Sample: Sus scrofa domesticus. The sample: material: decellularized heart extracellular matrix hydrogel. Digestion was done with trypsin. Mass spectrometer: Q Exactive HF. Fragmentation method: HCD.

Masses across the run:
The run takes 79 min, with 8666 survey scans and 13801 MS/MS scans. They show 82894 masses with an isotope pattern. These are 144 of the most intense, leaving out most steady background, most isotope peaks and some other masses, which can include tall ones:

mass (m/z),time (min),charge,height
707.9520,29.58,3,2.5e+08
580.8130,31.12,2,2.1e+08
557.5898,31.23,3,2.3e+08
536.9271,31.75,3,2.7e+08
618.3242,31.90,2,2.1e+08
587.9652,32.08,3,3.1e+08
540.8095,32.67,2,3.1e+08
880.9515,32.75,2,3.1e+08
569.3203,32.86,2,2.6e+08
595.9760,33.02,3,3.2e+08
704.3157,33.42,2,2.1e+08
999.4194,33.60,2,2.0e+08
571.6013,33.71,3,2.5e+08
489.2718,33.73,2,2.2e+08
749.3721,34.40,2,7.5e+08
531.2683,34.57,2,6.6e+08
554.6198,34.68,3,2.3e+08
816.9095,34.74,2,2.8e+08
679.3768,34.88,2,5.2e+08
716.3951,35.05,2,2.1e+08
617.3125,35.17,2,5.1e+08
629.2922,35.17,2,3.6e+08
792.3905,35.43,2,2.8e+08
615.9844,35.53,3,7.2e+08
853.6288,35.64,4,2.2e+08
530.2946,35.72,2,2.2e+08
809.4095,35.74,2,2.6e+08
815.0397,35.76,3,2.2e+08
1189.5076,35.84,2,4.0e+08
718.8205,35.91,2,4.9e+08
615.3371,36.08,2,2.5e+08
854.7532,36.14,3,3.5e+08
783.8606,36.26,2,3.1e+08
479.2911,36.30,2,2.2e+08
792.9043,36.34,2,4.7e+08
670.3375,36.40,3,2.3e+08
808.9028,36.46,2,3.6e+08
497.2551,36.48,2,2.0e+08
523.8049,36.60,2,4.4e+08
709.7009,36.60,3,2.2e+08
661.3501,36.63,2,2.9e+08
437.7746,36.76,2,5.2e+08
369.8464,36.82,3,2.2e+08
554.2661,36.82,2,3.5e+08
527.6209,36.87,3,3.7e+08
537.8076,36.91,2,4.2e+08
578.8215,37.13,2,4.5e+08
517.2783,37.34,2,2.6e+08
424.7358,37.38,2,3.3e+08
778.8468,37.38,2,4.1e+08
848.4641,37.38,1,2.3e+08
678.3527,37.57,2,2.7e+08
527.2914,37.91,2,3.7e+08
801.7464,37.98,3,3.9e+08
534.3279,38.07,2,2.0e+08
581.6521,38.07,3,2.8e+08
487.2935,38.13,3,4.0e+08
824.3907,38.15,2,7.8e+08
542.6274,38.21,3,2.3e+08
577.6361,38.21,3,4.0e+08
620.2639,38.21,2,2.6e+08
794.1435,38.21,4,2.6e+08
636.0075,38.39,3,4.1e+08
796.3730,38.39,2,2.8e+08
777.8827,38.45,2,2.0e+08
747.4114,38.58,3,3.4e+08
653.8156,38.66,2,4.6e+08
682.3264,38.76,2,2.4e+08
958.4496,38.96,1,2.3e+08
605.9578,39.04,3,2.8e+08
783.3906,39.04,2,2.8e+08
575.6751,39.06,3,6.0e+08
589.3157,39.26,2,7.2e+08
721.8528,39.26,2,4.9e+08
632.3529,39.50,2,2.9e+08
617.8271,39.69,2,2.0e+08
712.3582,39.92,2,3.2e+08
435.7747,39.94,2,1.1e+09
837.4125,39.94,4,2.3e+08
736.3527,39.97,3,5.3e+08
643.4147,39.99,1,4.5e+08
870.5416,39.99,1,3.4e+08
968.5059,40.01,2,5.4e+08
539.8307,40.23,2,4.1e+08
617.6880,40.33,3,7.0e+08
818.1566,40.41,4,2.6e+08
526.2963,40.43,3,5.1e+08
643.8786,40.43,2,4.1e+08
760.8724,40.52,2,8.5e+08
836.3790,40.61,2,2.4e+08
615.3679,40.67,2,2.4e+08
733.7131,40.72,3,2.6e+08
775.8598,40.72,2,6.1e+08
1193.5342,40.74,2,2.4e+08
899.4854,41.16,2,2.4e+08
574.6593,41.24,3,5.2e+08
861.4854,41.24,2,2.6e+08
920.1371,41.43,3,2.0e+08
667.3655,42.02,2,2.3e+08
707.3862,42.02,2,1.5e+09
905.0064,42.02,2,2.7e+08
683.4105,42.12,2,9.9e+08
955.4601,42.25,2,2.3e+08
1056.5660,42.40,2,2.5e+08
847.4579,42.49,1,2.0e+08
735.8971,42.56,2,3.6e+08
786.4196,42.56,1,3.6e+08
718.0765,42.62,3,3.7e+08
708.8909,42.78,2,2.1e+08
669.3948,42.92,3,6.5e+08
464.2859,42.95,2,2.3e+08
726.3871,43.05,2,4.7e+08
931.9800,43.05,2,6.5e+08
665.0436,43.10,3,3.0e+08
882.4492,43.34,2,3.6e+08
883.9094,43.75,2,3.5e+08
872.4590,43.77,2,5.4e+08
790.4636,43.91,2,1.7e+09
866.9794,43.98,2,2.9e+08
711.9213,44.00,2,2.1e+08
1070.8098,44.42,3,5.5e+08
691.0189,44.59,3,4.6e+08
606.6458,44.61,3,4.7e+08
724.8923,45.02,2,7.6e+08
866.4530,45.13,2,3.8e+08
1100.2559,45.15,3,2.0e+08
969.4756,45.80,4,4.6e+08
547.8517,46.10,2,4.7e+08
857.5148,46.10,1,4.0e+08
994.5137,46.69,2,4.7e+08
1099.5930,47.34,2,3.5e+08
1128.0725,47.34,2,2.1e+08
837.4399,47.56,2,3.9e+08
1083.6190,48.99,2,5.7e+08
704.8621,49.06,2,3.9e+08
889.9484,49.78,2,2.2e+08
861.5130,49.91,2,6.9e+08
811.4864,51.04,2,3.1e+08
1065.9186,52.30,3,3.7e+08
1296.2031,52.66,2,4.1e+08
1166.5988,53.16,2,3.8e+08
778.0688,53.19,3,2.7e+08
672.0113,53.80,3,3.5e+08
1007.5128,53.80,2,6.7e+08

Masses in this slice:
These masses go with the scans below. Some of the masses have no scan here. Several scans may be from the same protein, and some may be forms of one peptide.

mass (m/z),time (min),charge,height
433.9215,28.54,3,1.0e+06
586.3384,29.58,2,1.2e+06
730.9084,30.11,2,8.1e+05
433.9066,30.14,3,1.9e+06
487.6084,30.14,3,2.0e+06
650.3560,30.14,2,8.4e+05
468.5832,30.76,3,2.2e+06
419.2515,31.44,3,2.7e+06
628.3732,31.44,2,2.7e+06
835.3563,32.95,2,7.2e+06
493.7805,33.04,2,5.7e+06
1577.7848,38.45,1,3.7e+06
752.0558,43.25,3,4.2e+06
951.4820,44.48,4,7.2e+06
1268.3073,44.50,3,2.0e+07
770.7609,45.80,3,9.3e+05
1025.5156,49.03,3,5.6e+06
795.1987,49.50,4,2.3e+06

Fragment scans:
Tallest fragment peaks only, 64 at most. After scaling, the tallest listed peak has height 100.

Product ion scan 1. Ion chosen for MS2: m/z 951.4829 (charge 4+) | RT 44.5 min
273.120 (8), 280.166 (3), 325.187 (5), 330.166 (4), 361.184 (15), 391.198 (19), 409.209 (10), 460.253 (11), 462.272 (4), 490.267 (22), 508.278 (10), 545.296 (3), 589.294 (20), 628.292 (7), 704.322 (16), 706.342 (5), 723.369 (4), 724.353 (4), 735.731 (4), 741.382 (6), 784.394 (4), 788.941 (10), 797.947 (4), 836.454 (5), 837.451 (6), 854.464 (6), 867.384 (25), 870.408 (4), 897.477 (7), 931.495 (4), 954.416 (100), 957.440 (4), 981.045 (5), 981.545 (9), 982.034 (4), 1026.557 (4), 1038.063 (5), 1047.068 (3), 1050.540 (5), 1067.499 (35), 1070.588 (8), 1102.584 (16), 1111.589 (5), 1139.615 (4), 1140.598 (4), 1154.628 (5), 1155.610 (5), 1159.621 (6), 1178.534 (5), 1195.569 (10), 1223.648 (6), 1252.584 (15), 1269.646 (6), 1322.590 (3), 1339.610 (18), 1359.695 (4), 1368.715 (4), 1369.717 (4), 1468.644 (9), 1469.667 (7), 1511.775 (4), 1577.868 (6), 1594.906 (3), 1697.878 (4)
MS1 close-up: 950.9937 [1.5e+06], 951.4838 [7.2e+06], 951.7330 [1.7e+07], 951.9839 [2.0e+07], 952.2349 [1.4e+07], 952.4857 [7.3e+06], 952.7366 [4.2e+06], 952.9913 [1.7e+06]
Peak annotations: 273.120 SGQ internal, 325.187 b(3), 330.166 SEL internal, 361.184 y(3), 409.209 b(4)-NH3, 460.253 y(4), 508.278 b(5)-NH3, 589.294 y(5), 628.292 PSTVNE internal, 704.322 y(6), 723.369 b(7)-H2O, 724.353 b(7)-NH3, 741.382 b(7), 788.941 b(15)-H2O++, 797.947 b(15)++, 836.454 b(8)-H2O, 854.464 b(8), 867.384 y(7), 931.495 b(18)-H2O++, 954.416 y(8), 981.045 b(19)-H2O++, 981.545 b(19)-NH3++, 1038.063 b(20)-H2O++, 1047.068 b(20)++, 1050.540 b(10)-H2O, 1067.499 y(9), 1102.584 b(21)-H2O++, 1111.589 b(21)++, 1159.621 b(22)-NH3++, 1178.534 y(10)-NH3, 1195.569 y(10), 1223.648 b(23)-H2O++, 1252.584 y(11), 1322.590 y(12)-NH3, 1339.610 y(12), 1359.695 b(26)-H2O++, 1368.715 b(26)++, 1468.644 y(13), 1577.868 b(15)-NH3, 1594.906 b(15)
Potential peptides:
#1 QPVTVSELVDSGILRPSTVNELESGQISYDEVGER (confidence 0.99)
From: Desmoplakin (DSP, A0A8D1A3U5)

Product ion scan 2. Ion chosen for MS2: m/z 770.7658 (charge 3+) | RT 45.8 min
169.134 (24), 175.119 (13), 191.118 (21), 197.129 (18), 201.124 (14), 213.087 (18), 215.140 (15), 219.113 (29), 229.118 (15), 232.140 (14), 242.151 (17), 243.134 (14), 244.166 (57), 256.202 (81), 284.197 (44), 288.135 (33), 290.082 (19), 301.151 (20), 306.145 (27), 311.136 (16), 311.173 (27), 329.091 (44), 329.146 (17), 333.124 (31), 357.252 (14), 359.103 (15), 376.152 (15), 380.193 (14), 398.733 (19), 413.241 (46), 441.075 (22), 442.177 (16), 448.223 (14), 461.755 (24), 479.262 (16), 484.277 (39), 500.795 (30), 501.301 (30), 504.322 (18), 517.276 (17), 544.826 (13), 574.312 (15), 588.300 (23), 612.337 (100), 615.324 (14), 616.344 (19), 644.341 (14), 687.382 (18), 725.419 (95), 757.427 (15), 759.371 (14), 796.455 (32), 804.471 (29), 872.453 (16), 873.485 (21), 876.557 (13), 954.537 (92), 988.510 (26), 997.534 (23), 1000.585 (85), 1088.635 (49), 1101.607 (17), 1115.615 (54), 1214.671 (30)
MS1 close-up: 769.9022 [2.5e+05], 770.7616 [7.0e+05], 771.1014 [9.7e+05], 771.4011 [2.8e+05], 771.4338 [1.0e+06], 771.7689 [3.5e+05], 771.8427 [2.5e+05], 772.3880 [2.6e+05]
Peak annotations: 169.134 PV-CO internal, 197.129 PV internal, 213.087 DP internal, 215.140 LE-CO internal, 242.151 QI internal, 243.134 LE internal, 244.166 y(2), 256.202 a(2), 284.197 b(2), 301.151 VNS internal, 311.136 EAQ-H2O internal, 311.173 PVN internal, 329.146 EAQ internal, 357.252 y(3), 413.241 b(3), 448.223 NSVF internal, 484.277 b(4), 500.795 y(9)++, 501.301 y(9)++ M+1, 504.322 y(4), 612.337 b(5), 644.341 PVNSVF internal, 725.419 b(6), 796.455 b(7), 804.471 y(7), 997.534 b(10), 1000.585 y(9), 1115.615 y(10), 1214.671 y(11)
Potential peptides:
#1 [Carbamidomethyl]-LLEAQIASGGVVDPVNSVFLPK (confidence 0.75)
From: Desmoplakin (DSP, A0A8D1A3U5), if the peptide is right

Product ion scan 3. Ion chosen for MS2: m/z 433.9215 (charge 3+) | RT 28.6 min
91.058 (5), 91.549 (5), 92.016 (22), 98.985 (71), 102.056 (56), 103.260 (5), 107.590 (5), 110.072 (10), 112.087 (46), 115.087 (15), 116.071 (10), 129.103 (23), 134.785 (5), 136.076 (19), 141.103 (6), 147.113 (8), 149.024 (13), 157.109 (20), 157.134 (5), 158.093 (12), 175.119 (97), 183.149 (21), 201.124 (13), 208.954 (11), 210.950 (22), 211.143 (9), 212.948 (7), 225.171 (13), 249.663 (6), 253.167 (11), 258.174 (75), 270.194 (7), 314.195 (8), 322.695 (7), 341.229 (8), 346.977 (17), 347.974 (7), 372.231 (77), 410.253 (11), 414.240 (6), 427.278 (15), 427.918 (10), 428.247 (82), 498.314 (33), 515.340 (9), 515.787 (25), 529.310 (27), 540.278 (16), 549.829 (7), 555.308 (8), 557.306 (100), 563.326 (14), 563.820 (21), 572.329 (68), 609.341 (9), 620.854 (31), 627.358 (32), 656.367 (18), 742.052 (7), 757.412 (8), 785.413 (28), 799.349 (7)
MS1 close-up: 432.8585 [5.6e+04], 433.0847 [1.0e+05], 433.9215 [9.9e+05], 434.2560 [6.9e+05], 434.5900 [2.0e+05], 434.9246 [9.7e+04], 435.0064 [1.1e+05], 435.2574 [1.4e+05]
Peak annotations: 102.056 imm E, 112.087 imm R-NH3, 157.109 y(1)-H2O, 158.093 y(1)-NH3, 175.119 y(1), 249.663 y(4)-NH3++, 253.167 b(2)-NH3, 258.174 y(4)++, 270.194 b(2), 314.195 y(2)-NH3, 322.695 y(5)++, 341.229 b(3), 372.231 y(6)++, 410.253 b(4)-H2O, 427.278 y(3)-NH3, 427.918 precursor-H2O+++, 428.247 precursor-NH3+++, 498.314 y(4)-NH3, 515.340 y(4), 515.787 y(9)++, 529.310 a(5), 540.278 b(5)-NH3, 557.306 b(5), 563.326 b(10)++, 563.820 y(10)-NH3++, 572.329 y(10)++, 627.358 y(5)-NH3, 656.367 b(6), 785.413 b(7)
Potential peptides:
#1 RLASEVEALRR (confidence 0.99)
From: Desmoplakin (DSP, A0A8D1A3U5)

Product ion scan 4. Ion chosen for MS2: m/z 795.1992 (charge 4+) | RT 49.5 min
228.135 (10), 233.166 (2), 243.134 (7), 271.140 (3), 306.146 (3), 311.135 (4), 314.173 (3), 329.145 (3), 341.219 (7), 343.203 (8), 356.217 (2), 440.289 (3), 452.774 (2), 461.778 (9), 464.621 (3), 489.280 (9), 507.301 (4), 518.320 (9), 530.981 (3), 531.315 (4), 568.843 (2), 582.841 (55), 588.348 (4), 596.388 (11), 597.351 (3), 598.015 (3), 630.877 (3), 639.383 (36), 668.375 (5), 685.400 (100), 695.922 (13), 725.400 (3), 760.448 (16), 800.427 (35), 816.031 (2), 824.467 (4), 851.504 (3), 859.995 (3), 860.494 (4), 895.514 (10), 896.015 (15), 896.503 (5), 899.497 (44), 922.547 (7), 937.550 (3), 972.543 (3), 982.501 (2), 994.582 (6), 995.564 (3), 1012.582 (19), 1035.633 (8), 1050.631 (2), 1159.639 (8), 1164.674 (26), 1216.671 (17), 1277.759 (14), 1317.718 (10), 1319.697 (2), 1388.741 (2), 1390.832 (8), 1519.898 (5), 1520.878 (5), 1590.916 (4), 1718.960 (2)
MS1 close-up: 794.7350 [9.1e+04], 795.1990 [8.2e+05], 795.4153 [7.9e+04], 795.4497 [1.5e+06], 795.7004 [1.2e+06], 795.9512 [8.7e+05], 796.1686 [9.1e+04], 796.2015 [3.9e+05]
Peak annotations: 228.135 b(2), 243.134 LE internal, 271.140 AQA internal, 306.146 TGF internal, 311.135 EAQ-H2O internal, 314.173 ALE internal, 329.145 EAQ internal, 341.219 b(3), 343.203 y(6)++, 356.217 LEL internal, 440.289 b(4), 452.774 b(9)-H2O++, 461.778 b(9)++, 489.280 y(4), 518.320 b(10)++, 582.841 b(11)++, 588.348 y(5), 596.388 b(5), 639.383 b(12)++, 668.375 y(6)-NH3, 685.400 y(6), 695.922 b(13)++, 760.448 b(14)++, 800.427 y(7), 851.504 b(8), 859.995 b(16)++, 860.494 b(16)++ M+1, 895.514 b(17)++, 896.015 b(17)++ M+1, 899.497 y(8), 922.547 b(9), 972.543 b(19)-H2O++, 1012.582 y(9), 1035.633 b(10), 1159.639 y(10), 1164.674 b(11), 1216.671 y(11), 1277.759 b(12), 1317.718 y(12), 1390.832 b(13), 1519.898 b(14), 1590.916 b(15)
Potential peptides:
#1 [Carbamidomethyl]-IGLVRPGTALELLEAQAATGFIVDPVSNLR (confidence 0.45)
From: Desmoplakin (DSP, A0A8D1A3U5), if the peptide is right

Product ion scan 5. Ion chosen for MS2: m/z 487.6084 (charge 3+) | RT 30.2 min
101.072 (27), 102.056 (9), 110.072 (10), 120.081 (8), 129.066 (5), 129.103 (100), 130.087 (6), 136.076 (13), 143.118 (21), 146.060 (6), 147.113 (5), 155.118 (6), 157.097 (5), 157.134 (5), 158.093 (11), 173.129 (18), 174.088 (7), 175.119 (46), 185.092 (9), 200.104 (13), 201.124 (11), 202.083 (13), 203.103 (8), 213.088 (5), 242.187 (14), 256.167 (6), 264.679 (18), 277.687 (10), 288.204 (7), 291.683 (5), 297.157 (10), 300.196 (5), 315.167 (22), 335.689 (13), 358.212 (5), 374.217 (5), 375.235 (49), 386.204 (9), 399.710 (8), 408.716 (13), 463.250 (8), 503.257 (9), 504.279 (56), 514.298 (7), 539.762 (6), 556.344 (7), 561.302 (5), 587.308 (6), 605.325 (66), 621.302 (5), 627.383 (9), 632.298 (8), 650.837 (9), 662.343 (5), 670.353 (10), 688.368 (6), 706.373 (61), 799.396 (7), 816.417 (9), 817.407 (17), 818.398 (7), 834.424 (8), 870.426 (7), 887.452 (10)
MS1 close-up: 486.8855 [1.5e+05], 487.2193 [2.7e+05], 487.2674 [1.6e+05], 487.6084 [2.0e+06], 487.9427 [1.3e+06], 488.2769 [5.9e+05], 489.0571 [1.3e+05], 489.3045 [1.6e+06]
Peak annotations: 101.072 imm Q, 102.056 imm E, 158.093 y(1)-NH3, 173.129 SL-CO internal, 174.088 NS-CO internal, 175.119 y(1), 185.092 TT-H2O internal, 200.104 AQ internal, 201.124 SL internal, 202.083 NS internal, 203.103 TT internal, 242.187 b(2), 288.204 y(2), 297.157 NSL-H2O internal, 315.167 NSL internal, 358.212 y(3)-NH3, 375.235 y(3), 386.204 NSLA internal, 408.716 y(7)-H2O++, 504.279 y(4), 556.344 b(5), 587.308 b(11)++, 605.325 y(5), 627.383 b(6), 688.368 y(6)-H2O, 706.373 y(6), 816.417 y(7)-H2O, 817.407 y(7)-NH3, 834.424 y(7), 887.452 y(8)-H2O
Potential peptides:
#1 LKNSLAQTTESLR (confidence 0.99)
From: Desmoplakin (DSP, A0A8D1A3U5)

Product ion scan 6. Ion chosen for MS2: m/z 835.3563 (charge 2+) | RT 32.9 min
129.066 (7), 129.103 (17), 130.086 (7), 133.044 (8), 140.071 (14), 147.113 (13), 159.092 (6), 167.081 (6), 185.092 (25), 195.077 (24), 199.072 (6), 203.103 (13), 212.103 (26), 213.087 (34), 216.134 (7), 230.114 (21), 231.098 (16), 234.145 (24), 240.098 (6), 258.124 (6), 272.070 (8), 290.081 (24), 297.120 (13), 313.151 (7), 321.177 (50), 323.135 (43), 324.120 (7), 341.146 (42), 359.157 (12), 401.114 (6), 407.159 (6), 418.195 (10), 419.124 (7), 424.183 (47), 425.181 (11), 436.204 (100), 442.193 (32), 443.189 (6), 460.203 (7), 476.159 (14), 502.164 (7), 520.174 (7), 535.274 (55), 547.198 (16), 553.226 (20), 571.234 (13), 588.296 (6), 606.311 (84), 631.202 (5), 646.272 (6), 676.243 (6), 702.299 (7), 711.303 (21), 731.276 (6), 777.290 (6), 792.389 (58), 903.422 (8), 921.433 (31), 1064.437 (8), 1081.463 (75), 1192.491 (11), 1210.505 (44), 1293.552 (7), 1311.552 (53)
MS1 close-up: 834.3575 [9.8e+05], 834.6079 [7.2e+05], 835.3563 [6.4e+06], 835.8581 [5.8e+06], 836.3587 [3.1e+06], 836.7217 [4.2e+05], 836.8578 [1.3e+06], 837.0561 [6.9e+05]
Peak annotations: 129.103 y(1)-H2O, 130.086 y(1)-NH3, 133.044 imm C(cam), 147.113 y(1), 159.092 imm W, 203.103 a(2), 212.103 TQ-H2O internal, 213.087 b(2)-H2O, 216.134 y(2)-H2O, 230.114 TQ internal, 231.098 b(2), 234.145 y(2), 258.124 WA internal, 272.070 EC[Carbamidomethyl]-H2O internal, 290.081 EC[Carbamidomethyl] internal, 321.177 y(3), 341.146 b(3)-H2O, 359.157 b(3), 401.114 EC[Carbamidomethyl]E-H2O internal, 418.195 y(4)-H2O, 419.124 EC[Carbamidomethyl]E internal, 436.204 y(4), 442.193 b(4)-H2O, 460.203 b(4), 476.159 C[Carbamidomethyl]EW internal, 520.174 TEC[Carbamidomethyl]E internal, 535.274 y(5), 547.198 C[Carbamidomethyl]EWA internal, 571.234 b(5)-H2O, 588.296 y(6)-H2O, 606.311 y(6), 711.303 y(12)-H2O++, 792.389 y(7), 903.422 y(8)-H2O, 921.433 y(8), 1064.437 y(9)-NH3, 1081.463 y(9), 1192.491 y(10)-H2O, 1210.505 y(10), 1293.552 y(11)-H2O, 1311.552 y(11)
Potential peptides:
#1 ETQTEC[Carbamidomethyl]EWAVDSSK (confidence 0.99)
From: Desmoplakin (DSP, A0A8D1A3U5)

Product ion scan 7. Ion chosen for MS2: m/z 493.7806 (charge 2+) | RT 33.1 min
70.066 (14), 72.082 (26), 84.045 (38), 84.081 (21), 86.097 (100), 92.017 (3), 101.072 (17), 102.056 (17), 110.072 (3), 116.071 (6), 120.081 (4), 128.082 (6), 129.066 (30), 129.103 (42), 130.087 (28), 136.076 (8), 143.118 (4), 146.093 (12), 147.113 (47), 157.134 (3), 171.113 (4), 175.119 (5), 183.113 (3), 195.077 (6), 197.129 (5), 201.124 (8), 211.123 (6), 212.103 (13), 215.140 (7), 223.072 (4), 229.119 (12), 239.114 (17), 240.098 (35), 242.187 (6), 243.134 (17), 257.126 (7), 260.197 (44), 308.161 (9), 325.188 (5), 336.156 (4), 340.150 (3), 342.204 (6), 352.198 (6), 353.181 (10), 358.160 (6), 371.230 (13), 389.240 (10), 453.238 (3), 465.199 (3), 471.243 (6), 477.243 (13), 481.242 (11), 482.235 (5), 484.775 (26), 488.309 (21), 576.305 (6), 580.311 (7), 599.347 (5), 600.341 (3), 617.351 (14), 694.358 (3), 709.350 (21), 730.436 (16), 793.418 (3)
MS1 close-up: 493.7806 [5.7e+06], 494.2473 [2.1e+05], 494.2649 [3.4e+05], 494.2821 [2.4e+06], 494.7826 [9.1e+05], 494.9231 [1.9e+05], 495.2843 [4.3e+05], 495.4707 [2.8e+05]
Peak annotations: 72.082 imm V, 84.045 imm E-H2O, 84.081 imm K-NH3, 86.097 imm L/I, 101.072 a(1), 102.056 imm E, 129.103 y(1)-H2O, 130.087 y(1)-NH3, 147.113 y(1), 201.124 EV-CO internal, 215.140 LE-CO internal, 229.119 EV internal, 239.114 b(2)-H2O, 240.098 b(2)-NH3, 242.187 y(2)-H2O, 243.134 LE internal, 257.126 b(2), 260.197 y(2), 340.150 EVE-H2O internal, 342.204 LEV internal, 352.198 b(3)-H2O, 353.181 b(3)-NH3, 358.160 EVE internal, 371.230 y(3)-H2O, 389.240 y(3), 471.243 LEVE internal, 481.242 b(4)-H2O, 484.775 precursor-H2O++, 488.309 y(4), 580.311 b(5)-H2O, 599.347 y(5)-H2O, 617.351 y(5), 709.350 b(6)-H2O, 730.436 y(6)
Potential peptides:
#1 QQLEVELK (confidence 0.99)
From: Desmoplakin (DSP, A0A8D1A3U5)

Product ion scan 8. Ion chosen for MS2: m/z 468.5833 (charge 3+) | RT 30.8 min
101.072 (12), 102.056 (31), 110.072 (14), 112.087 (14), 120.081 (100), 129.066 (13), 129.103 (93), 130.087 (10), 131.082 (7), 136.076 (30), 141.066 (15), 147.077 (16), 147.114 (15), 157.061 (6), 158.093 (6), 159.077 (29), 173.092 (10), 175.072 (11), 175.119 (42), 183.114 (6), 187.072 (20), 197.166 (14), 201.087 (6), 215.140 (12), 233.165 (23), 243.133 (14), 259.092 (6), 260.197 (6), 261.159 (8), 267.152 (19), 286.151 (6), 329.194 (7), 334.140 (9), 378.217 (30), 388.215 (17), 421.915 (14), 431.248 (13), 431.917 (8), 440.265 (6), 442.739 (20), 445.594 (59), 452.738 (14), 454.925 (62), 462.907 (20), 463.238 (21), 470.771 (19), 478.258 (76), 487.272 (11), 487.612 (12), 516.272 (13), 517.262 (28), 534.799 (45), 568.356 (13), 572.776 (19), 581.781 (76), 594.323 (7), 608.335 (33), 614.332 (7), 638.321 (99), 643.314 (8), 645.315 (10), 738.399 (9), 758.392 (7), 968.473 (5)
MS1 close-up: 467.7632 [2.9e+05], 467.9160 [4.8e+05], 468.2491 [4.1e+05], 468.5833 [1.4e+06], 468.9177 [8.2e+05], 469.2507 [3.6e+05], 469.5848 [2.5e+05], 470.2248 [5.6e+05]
Peak annotations: 102.056 imm E, 112.087 imm R-NH3, 158.093 y(1)-NH3, 175.119 y(1), 267.152 y(4)++, 388.215 y(6)++, 452.738 y(7)++, 462.907 precursor-NH3+++, 463.238 precursor-NH3+++ M+1, 516.272 y(4)-NH3, 517.262 y(8)++, 572.776 y(9)-H2O++, 581.781 y(9)++, 638.321 y(10)++, 645.315 y(5)-NH3, 758.392 y(6)-NH3
Potential peptides:
#1 KLEEELEAMRR (confidence 0.99)
From: Desmoplakin (DSP, A0A8D1A3U5)

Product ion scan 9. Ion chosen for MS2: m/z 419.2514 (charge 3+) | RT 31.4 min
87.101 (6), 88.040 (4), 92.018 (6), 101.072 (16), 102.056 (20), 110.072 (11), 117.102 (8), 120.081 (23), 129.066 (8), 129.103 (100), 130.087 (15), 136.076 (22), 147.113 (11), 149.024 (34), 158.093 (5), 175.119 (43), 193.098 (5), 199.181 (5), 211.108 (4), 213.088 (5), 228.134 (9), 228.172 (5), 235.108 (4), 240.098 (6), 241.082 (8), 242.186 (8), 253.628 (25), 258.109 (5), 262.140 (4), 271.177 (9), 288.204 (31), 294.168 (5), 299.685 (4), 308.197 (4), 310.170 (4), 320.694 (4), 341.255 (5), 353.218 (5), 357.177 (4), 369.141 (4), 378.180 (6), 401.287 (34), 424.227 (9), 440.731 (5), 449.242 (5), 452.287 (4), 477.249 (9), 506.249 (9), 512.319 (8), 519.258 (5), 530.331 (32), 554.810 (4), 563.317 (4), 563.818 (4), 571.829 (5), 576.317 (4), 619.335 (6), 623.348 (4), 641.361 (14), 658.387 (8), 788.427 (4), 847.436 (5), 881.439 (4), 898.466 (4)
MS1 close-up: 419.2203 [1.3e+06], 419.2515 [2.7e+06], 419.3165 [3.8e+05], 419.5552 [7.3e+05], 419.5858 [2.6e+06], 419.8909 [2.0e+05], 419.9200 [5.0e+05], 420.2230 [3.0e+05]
Peak annotations: 101.072 imm Q, 102.056 imm E, 158.093 y(1)-NH3, 175.119 y(1), 242.186 b(2), 271.177 y(2)-NH3, 288.204 y(2), 299.685 b(5)++, 320.694 y(5)-H2O++, 341.255 b(3), 357.177 VQE internal, 401.287 y(3), 449.242 y(7)-H2O++, 452.287 b(4)-NH3, 512.319 y(4)-H2O, 530.331 y(4), 563.317 y(9)-NH3++, 563.818 y(9)-NH3++ M+1, 571.829 y(9)++, 641.361 y(5)-NH3, 658.387 y(5), 898.466 y(7)-NH3
Potential peptides:
#1 LKVQEQELLR (confidence 0.99)
From: Desmoplakin (DSP, A0A8D1A3U5)

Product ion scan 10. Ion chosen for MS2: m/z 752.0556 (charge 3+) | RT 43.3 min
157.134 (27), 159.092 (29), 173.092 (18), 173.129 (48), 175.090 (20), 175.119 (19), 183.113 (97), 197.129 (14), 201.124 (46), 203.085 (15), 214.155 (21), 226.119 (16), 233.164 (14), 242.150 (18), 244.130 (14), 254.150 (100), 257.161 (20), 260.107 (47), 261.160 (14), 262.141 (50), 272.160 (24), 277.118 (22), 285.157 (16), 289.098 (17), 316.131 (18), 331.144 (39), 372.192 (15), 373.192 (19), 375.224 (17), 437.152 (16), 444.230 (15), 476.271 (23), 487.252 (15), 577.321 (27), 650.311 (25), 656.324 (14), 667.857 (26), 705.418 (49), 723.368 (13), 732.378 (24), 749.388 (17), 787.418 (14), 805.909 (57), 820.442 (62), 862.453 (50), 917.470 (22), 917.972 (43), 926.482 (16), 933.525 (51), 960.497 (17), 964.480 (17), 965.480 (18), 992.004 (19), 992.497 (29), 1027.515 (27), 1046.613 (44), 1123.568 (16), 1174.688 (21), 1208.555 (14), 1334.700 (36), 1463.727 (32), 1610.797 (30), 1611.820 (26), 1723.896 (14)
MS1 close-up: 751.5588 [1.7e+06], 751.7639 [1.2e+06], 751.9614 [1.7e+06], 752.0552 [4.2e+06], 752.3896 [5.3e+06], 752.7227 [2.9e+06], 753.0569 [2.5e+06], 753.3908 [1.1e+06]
Peak annotations: 173.092 TA internal, 173.129 a(2), 175.090 AM-CO internal, 183.113 b(2)-H2O, 201.124 b(2), 203.085 AM internal, 214.155 QL-CO internal, 233.164 LF-CO internal, 242.150 QL internal, 244.130 y(2)-H2O, 254.150 b(3)-H2O, 260.107 MQ internal, 261.160 LF internal, 262.141 y(2), 272.160 b(3), 277.118 FE internal, 289.098 C[Carbamidomethyl]Q internal, 331.144 AMQ internal, 373.192 MQL internal, 375.224 y(3), 437.152 FEC[Carbamidomethyl] internal, 444.230 AMQL internal, 476.271 y(4), 577.321 y(5), 667.857 y(11)++, 705.418 y(6), 723.368 y(12)-H2O++, 732.378 y(12)++, 805.909 y(13)++, 820.442 y(7), 862.453 y(14)++, 917.470 y(15)-H2O++, 917.972 y(15)-NH3++, 926.482 y(15)++, 933.525 y(8), 992.004 y(16)++, 992.497 y(16)++ M+1, 1027.515 y(17)++, 1046.613 y(9), 1208.555 b(10), 1334.700 y(11), 1463.727 y(12), 1610.797 y(13), 1723.896 y(14)
Potential peptides:
#1 VTAMQLFEC[Carbamidomethyl]QLIDKTTLDK (confidence 0.99)
From: Desmoplakin (DSP, A0A8D1A3U5)

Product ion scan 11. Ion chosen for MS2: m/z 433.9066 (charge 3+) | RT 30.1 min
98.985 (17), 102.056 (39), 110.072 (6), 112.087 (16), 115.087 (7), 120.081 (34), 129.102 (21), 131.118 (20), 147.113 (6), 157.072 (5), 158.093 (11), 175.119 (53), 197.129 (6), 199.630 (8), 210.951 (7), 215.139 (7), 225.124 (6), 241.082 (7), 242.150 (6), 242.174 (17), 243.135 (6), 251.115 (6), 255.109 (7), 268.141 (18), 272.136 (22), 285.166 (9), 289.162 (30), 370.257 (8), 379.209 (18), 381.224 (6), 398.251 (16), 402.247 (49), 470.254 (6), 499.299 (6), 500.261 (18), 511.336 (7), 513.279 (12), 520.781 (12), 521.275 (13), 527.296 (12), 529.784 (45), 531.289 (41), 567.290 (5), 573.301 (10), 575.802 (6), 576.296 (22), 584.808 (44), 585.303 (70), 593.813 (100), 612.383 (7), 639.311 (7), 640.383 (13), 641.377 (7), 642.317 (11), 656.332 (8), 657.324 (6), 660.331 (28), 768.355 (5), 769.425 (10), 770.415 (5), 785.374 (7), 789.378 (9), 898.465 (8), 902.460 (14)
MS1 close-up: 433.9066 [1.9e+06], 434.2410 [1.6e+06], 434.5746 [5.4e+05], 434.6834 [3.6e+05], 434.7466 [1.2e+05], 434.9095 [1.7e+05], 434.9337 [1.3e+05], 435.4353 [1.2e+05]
Peak annotations: 102.056 imm E, 112.087 imm R-NH3, 158.093 y(1)-NH3, 175.119 y(1), 199.630 b(3)++, 215.139 LE-CO internal, 225.124 b(2)-NH3, 242.150 b(2), 243.135 LE internal, 272.136 y(2)-NH3, 285.166 QR internal, 289.162 y(2), 370.257 a(3), 381.224 b(3)-NH3, 398.251 b(3), 402.247 y(3), 511.336 b(4), 513.279 y(4)-H2O, 520.781 y(8)-H2O++, 521.275 y(8)-NH3++, 527.296 QRLE internal, 529.784 y(8)++, 531.289 y(4), 584.808 y(9)-H2O++, 585.303 y(9)-NH3++, 593.813 y(9)++, 612.383 a(5), 640.383 b(5), 642.317 y(5)-H2O, 660.331 y(5), 769.425 b(6), 789.378 y(6), 898.465 b(7), 902.460 y(7)
Potential peptides:
#1 LQRLEEELNR (confidence 0.99)
From: Desmoplakin (DSP, A0A8D1A3U5)

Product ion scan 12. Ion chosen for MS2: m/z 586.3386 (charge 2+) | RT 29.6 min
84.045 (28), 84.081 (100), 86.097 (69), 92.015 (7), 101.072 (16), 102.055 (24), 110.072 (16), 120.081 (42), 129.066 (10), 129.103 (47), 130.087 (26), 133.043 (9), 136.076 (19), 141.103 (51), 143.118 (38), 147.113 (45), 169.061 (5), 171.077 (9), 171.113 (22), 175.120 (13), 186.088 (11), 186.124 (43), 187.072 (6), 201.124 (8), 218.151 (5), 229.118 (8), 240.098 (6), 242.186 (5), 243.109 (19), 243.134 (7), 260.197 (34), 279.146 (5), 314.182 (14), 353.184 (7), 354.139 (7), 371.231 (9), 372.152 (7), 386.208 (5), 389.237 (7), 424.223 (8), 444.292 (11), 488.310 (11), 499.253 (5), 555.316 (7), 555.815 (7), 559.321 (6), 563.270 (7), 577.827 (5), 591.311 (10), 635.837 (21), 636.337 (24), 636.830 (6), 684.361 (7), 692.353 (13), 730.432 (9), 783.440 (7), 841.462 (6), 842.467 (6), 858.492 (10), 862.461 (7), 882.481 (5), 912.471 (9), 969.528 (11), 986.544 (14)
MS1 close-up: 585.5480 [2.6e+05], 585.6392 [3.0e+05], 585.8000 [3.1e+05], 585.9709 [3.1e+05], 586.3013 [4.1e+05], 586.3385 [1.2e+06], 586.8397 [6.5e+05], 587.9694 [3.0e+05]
Compared with scan 7, the neutral mass is about 185.12 Da heavier. Shared peaks include scan 7's y(1), y(2), y(3), y(4) and y(6).
Peak annotations: 84.045 imm E-H2O, 84.081 imm K-NH3, 86.097 imm L/I, 101.072 imm Q, 102.055 imm E, 129.103 y(1)-H2O, 130.087 y(1)-NH3, 147.113 y(1), 186.124 b(1), 242.186 y(2)-H2O, 260.197 y(2), 314.182 b(2), 371.231 y(3)-H2O, 389.237 y(3), 424.223 b(3)-H2O, 488.310 y(4), 499.253 QQLE internal, 555.316 b(4), 577.827 precursor-NH3++, 684.361 b(5), 730.432 y(6), 783.440 b(6), 841.462 y(7)-NH3, 858.492 y(7), 912.471 b(7), 969.528 y(8)-NH3, 986.544 y(8)
Potential peptides:
#1 [Carbamidomethyl]-KQQLEVELK (confidence 0.60)
#2 K[Carbamidomethyl]QQLEVELK (confidence 0.30)
From: Desmoplakin (DSP, A0A8D1A3U5)

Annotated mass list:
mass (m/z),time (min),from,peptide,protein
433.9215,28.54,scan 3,RLASEVEALRR,DSP
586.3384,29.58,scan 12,[Carbamidomethyl]-KQQLEVELK (site uncertain),DSP
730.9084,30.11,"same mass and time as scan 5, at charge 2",LKNSLAQTTESLR,DSP
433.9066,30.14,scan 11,LQRLEEELNR,DSP
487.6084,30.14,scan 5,LKNSLAQTTESLR,DSP
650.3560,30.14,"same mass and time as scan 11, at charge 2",LQRLEEELNR,DSP
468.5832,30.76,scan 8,KLEEELEAMRR,DSP
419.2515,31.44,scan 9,LKVQEQELLR,DSP
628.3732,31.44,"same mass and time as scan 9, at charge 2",LKVQEQELLR,DSP
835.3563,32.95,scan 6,ETQTEC[Carbamidomethyl]EWAVDSSK,DSP
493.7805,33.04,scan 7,QQLEVELK,DSP
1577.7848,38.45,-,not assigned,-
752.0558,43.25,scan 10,VTAMQLFEC[Carbamidomethyl]QLIDKTTLDK,DSP
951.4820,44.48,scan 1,QPVTVSELVDSGILRPSTVNELESGQISYDEVGER,DSP
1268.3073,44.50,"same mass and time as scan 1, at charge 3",QPVTVSELVDSGILRPSTVNELESGQISYDEVGER,DSP
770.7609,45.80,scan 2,[Carbamidomethyl]-LLEAQIASGGVVDPVNSVFLPK (uncertain),"DSP, if the peptide is right"
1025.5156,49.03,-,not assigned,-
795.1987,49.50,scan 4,[Carbamidomethyl]-IGLVRPGTALELLEAQAATGFIVDPVSNLR (only a guess),"DSP, if the peptide is right"

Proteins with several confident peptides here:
- Scans 1, 3, 5, 6, 7, 8, 9, 10, 11 and 12: 10 peptides of Desmoplakin (DSP, A0A8D1A3U5). These scans cover residues 1297-1305, 1421-1433, 1537-1546, 1602-1612, 1665-1675, 1838-1847, 1961-1974, 1984-2002 and 2224-2258 of its 2883 residues. Scans 2 and 4 may belong here too.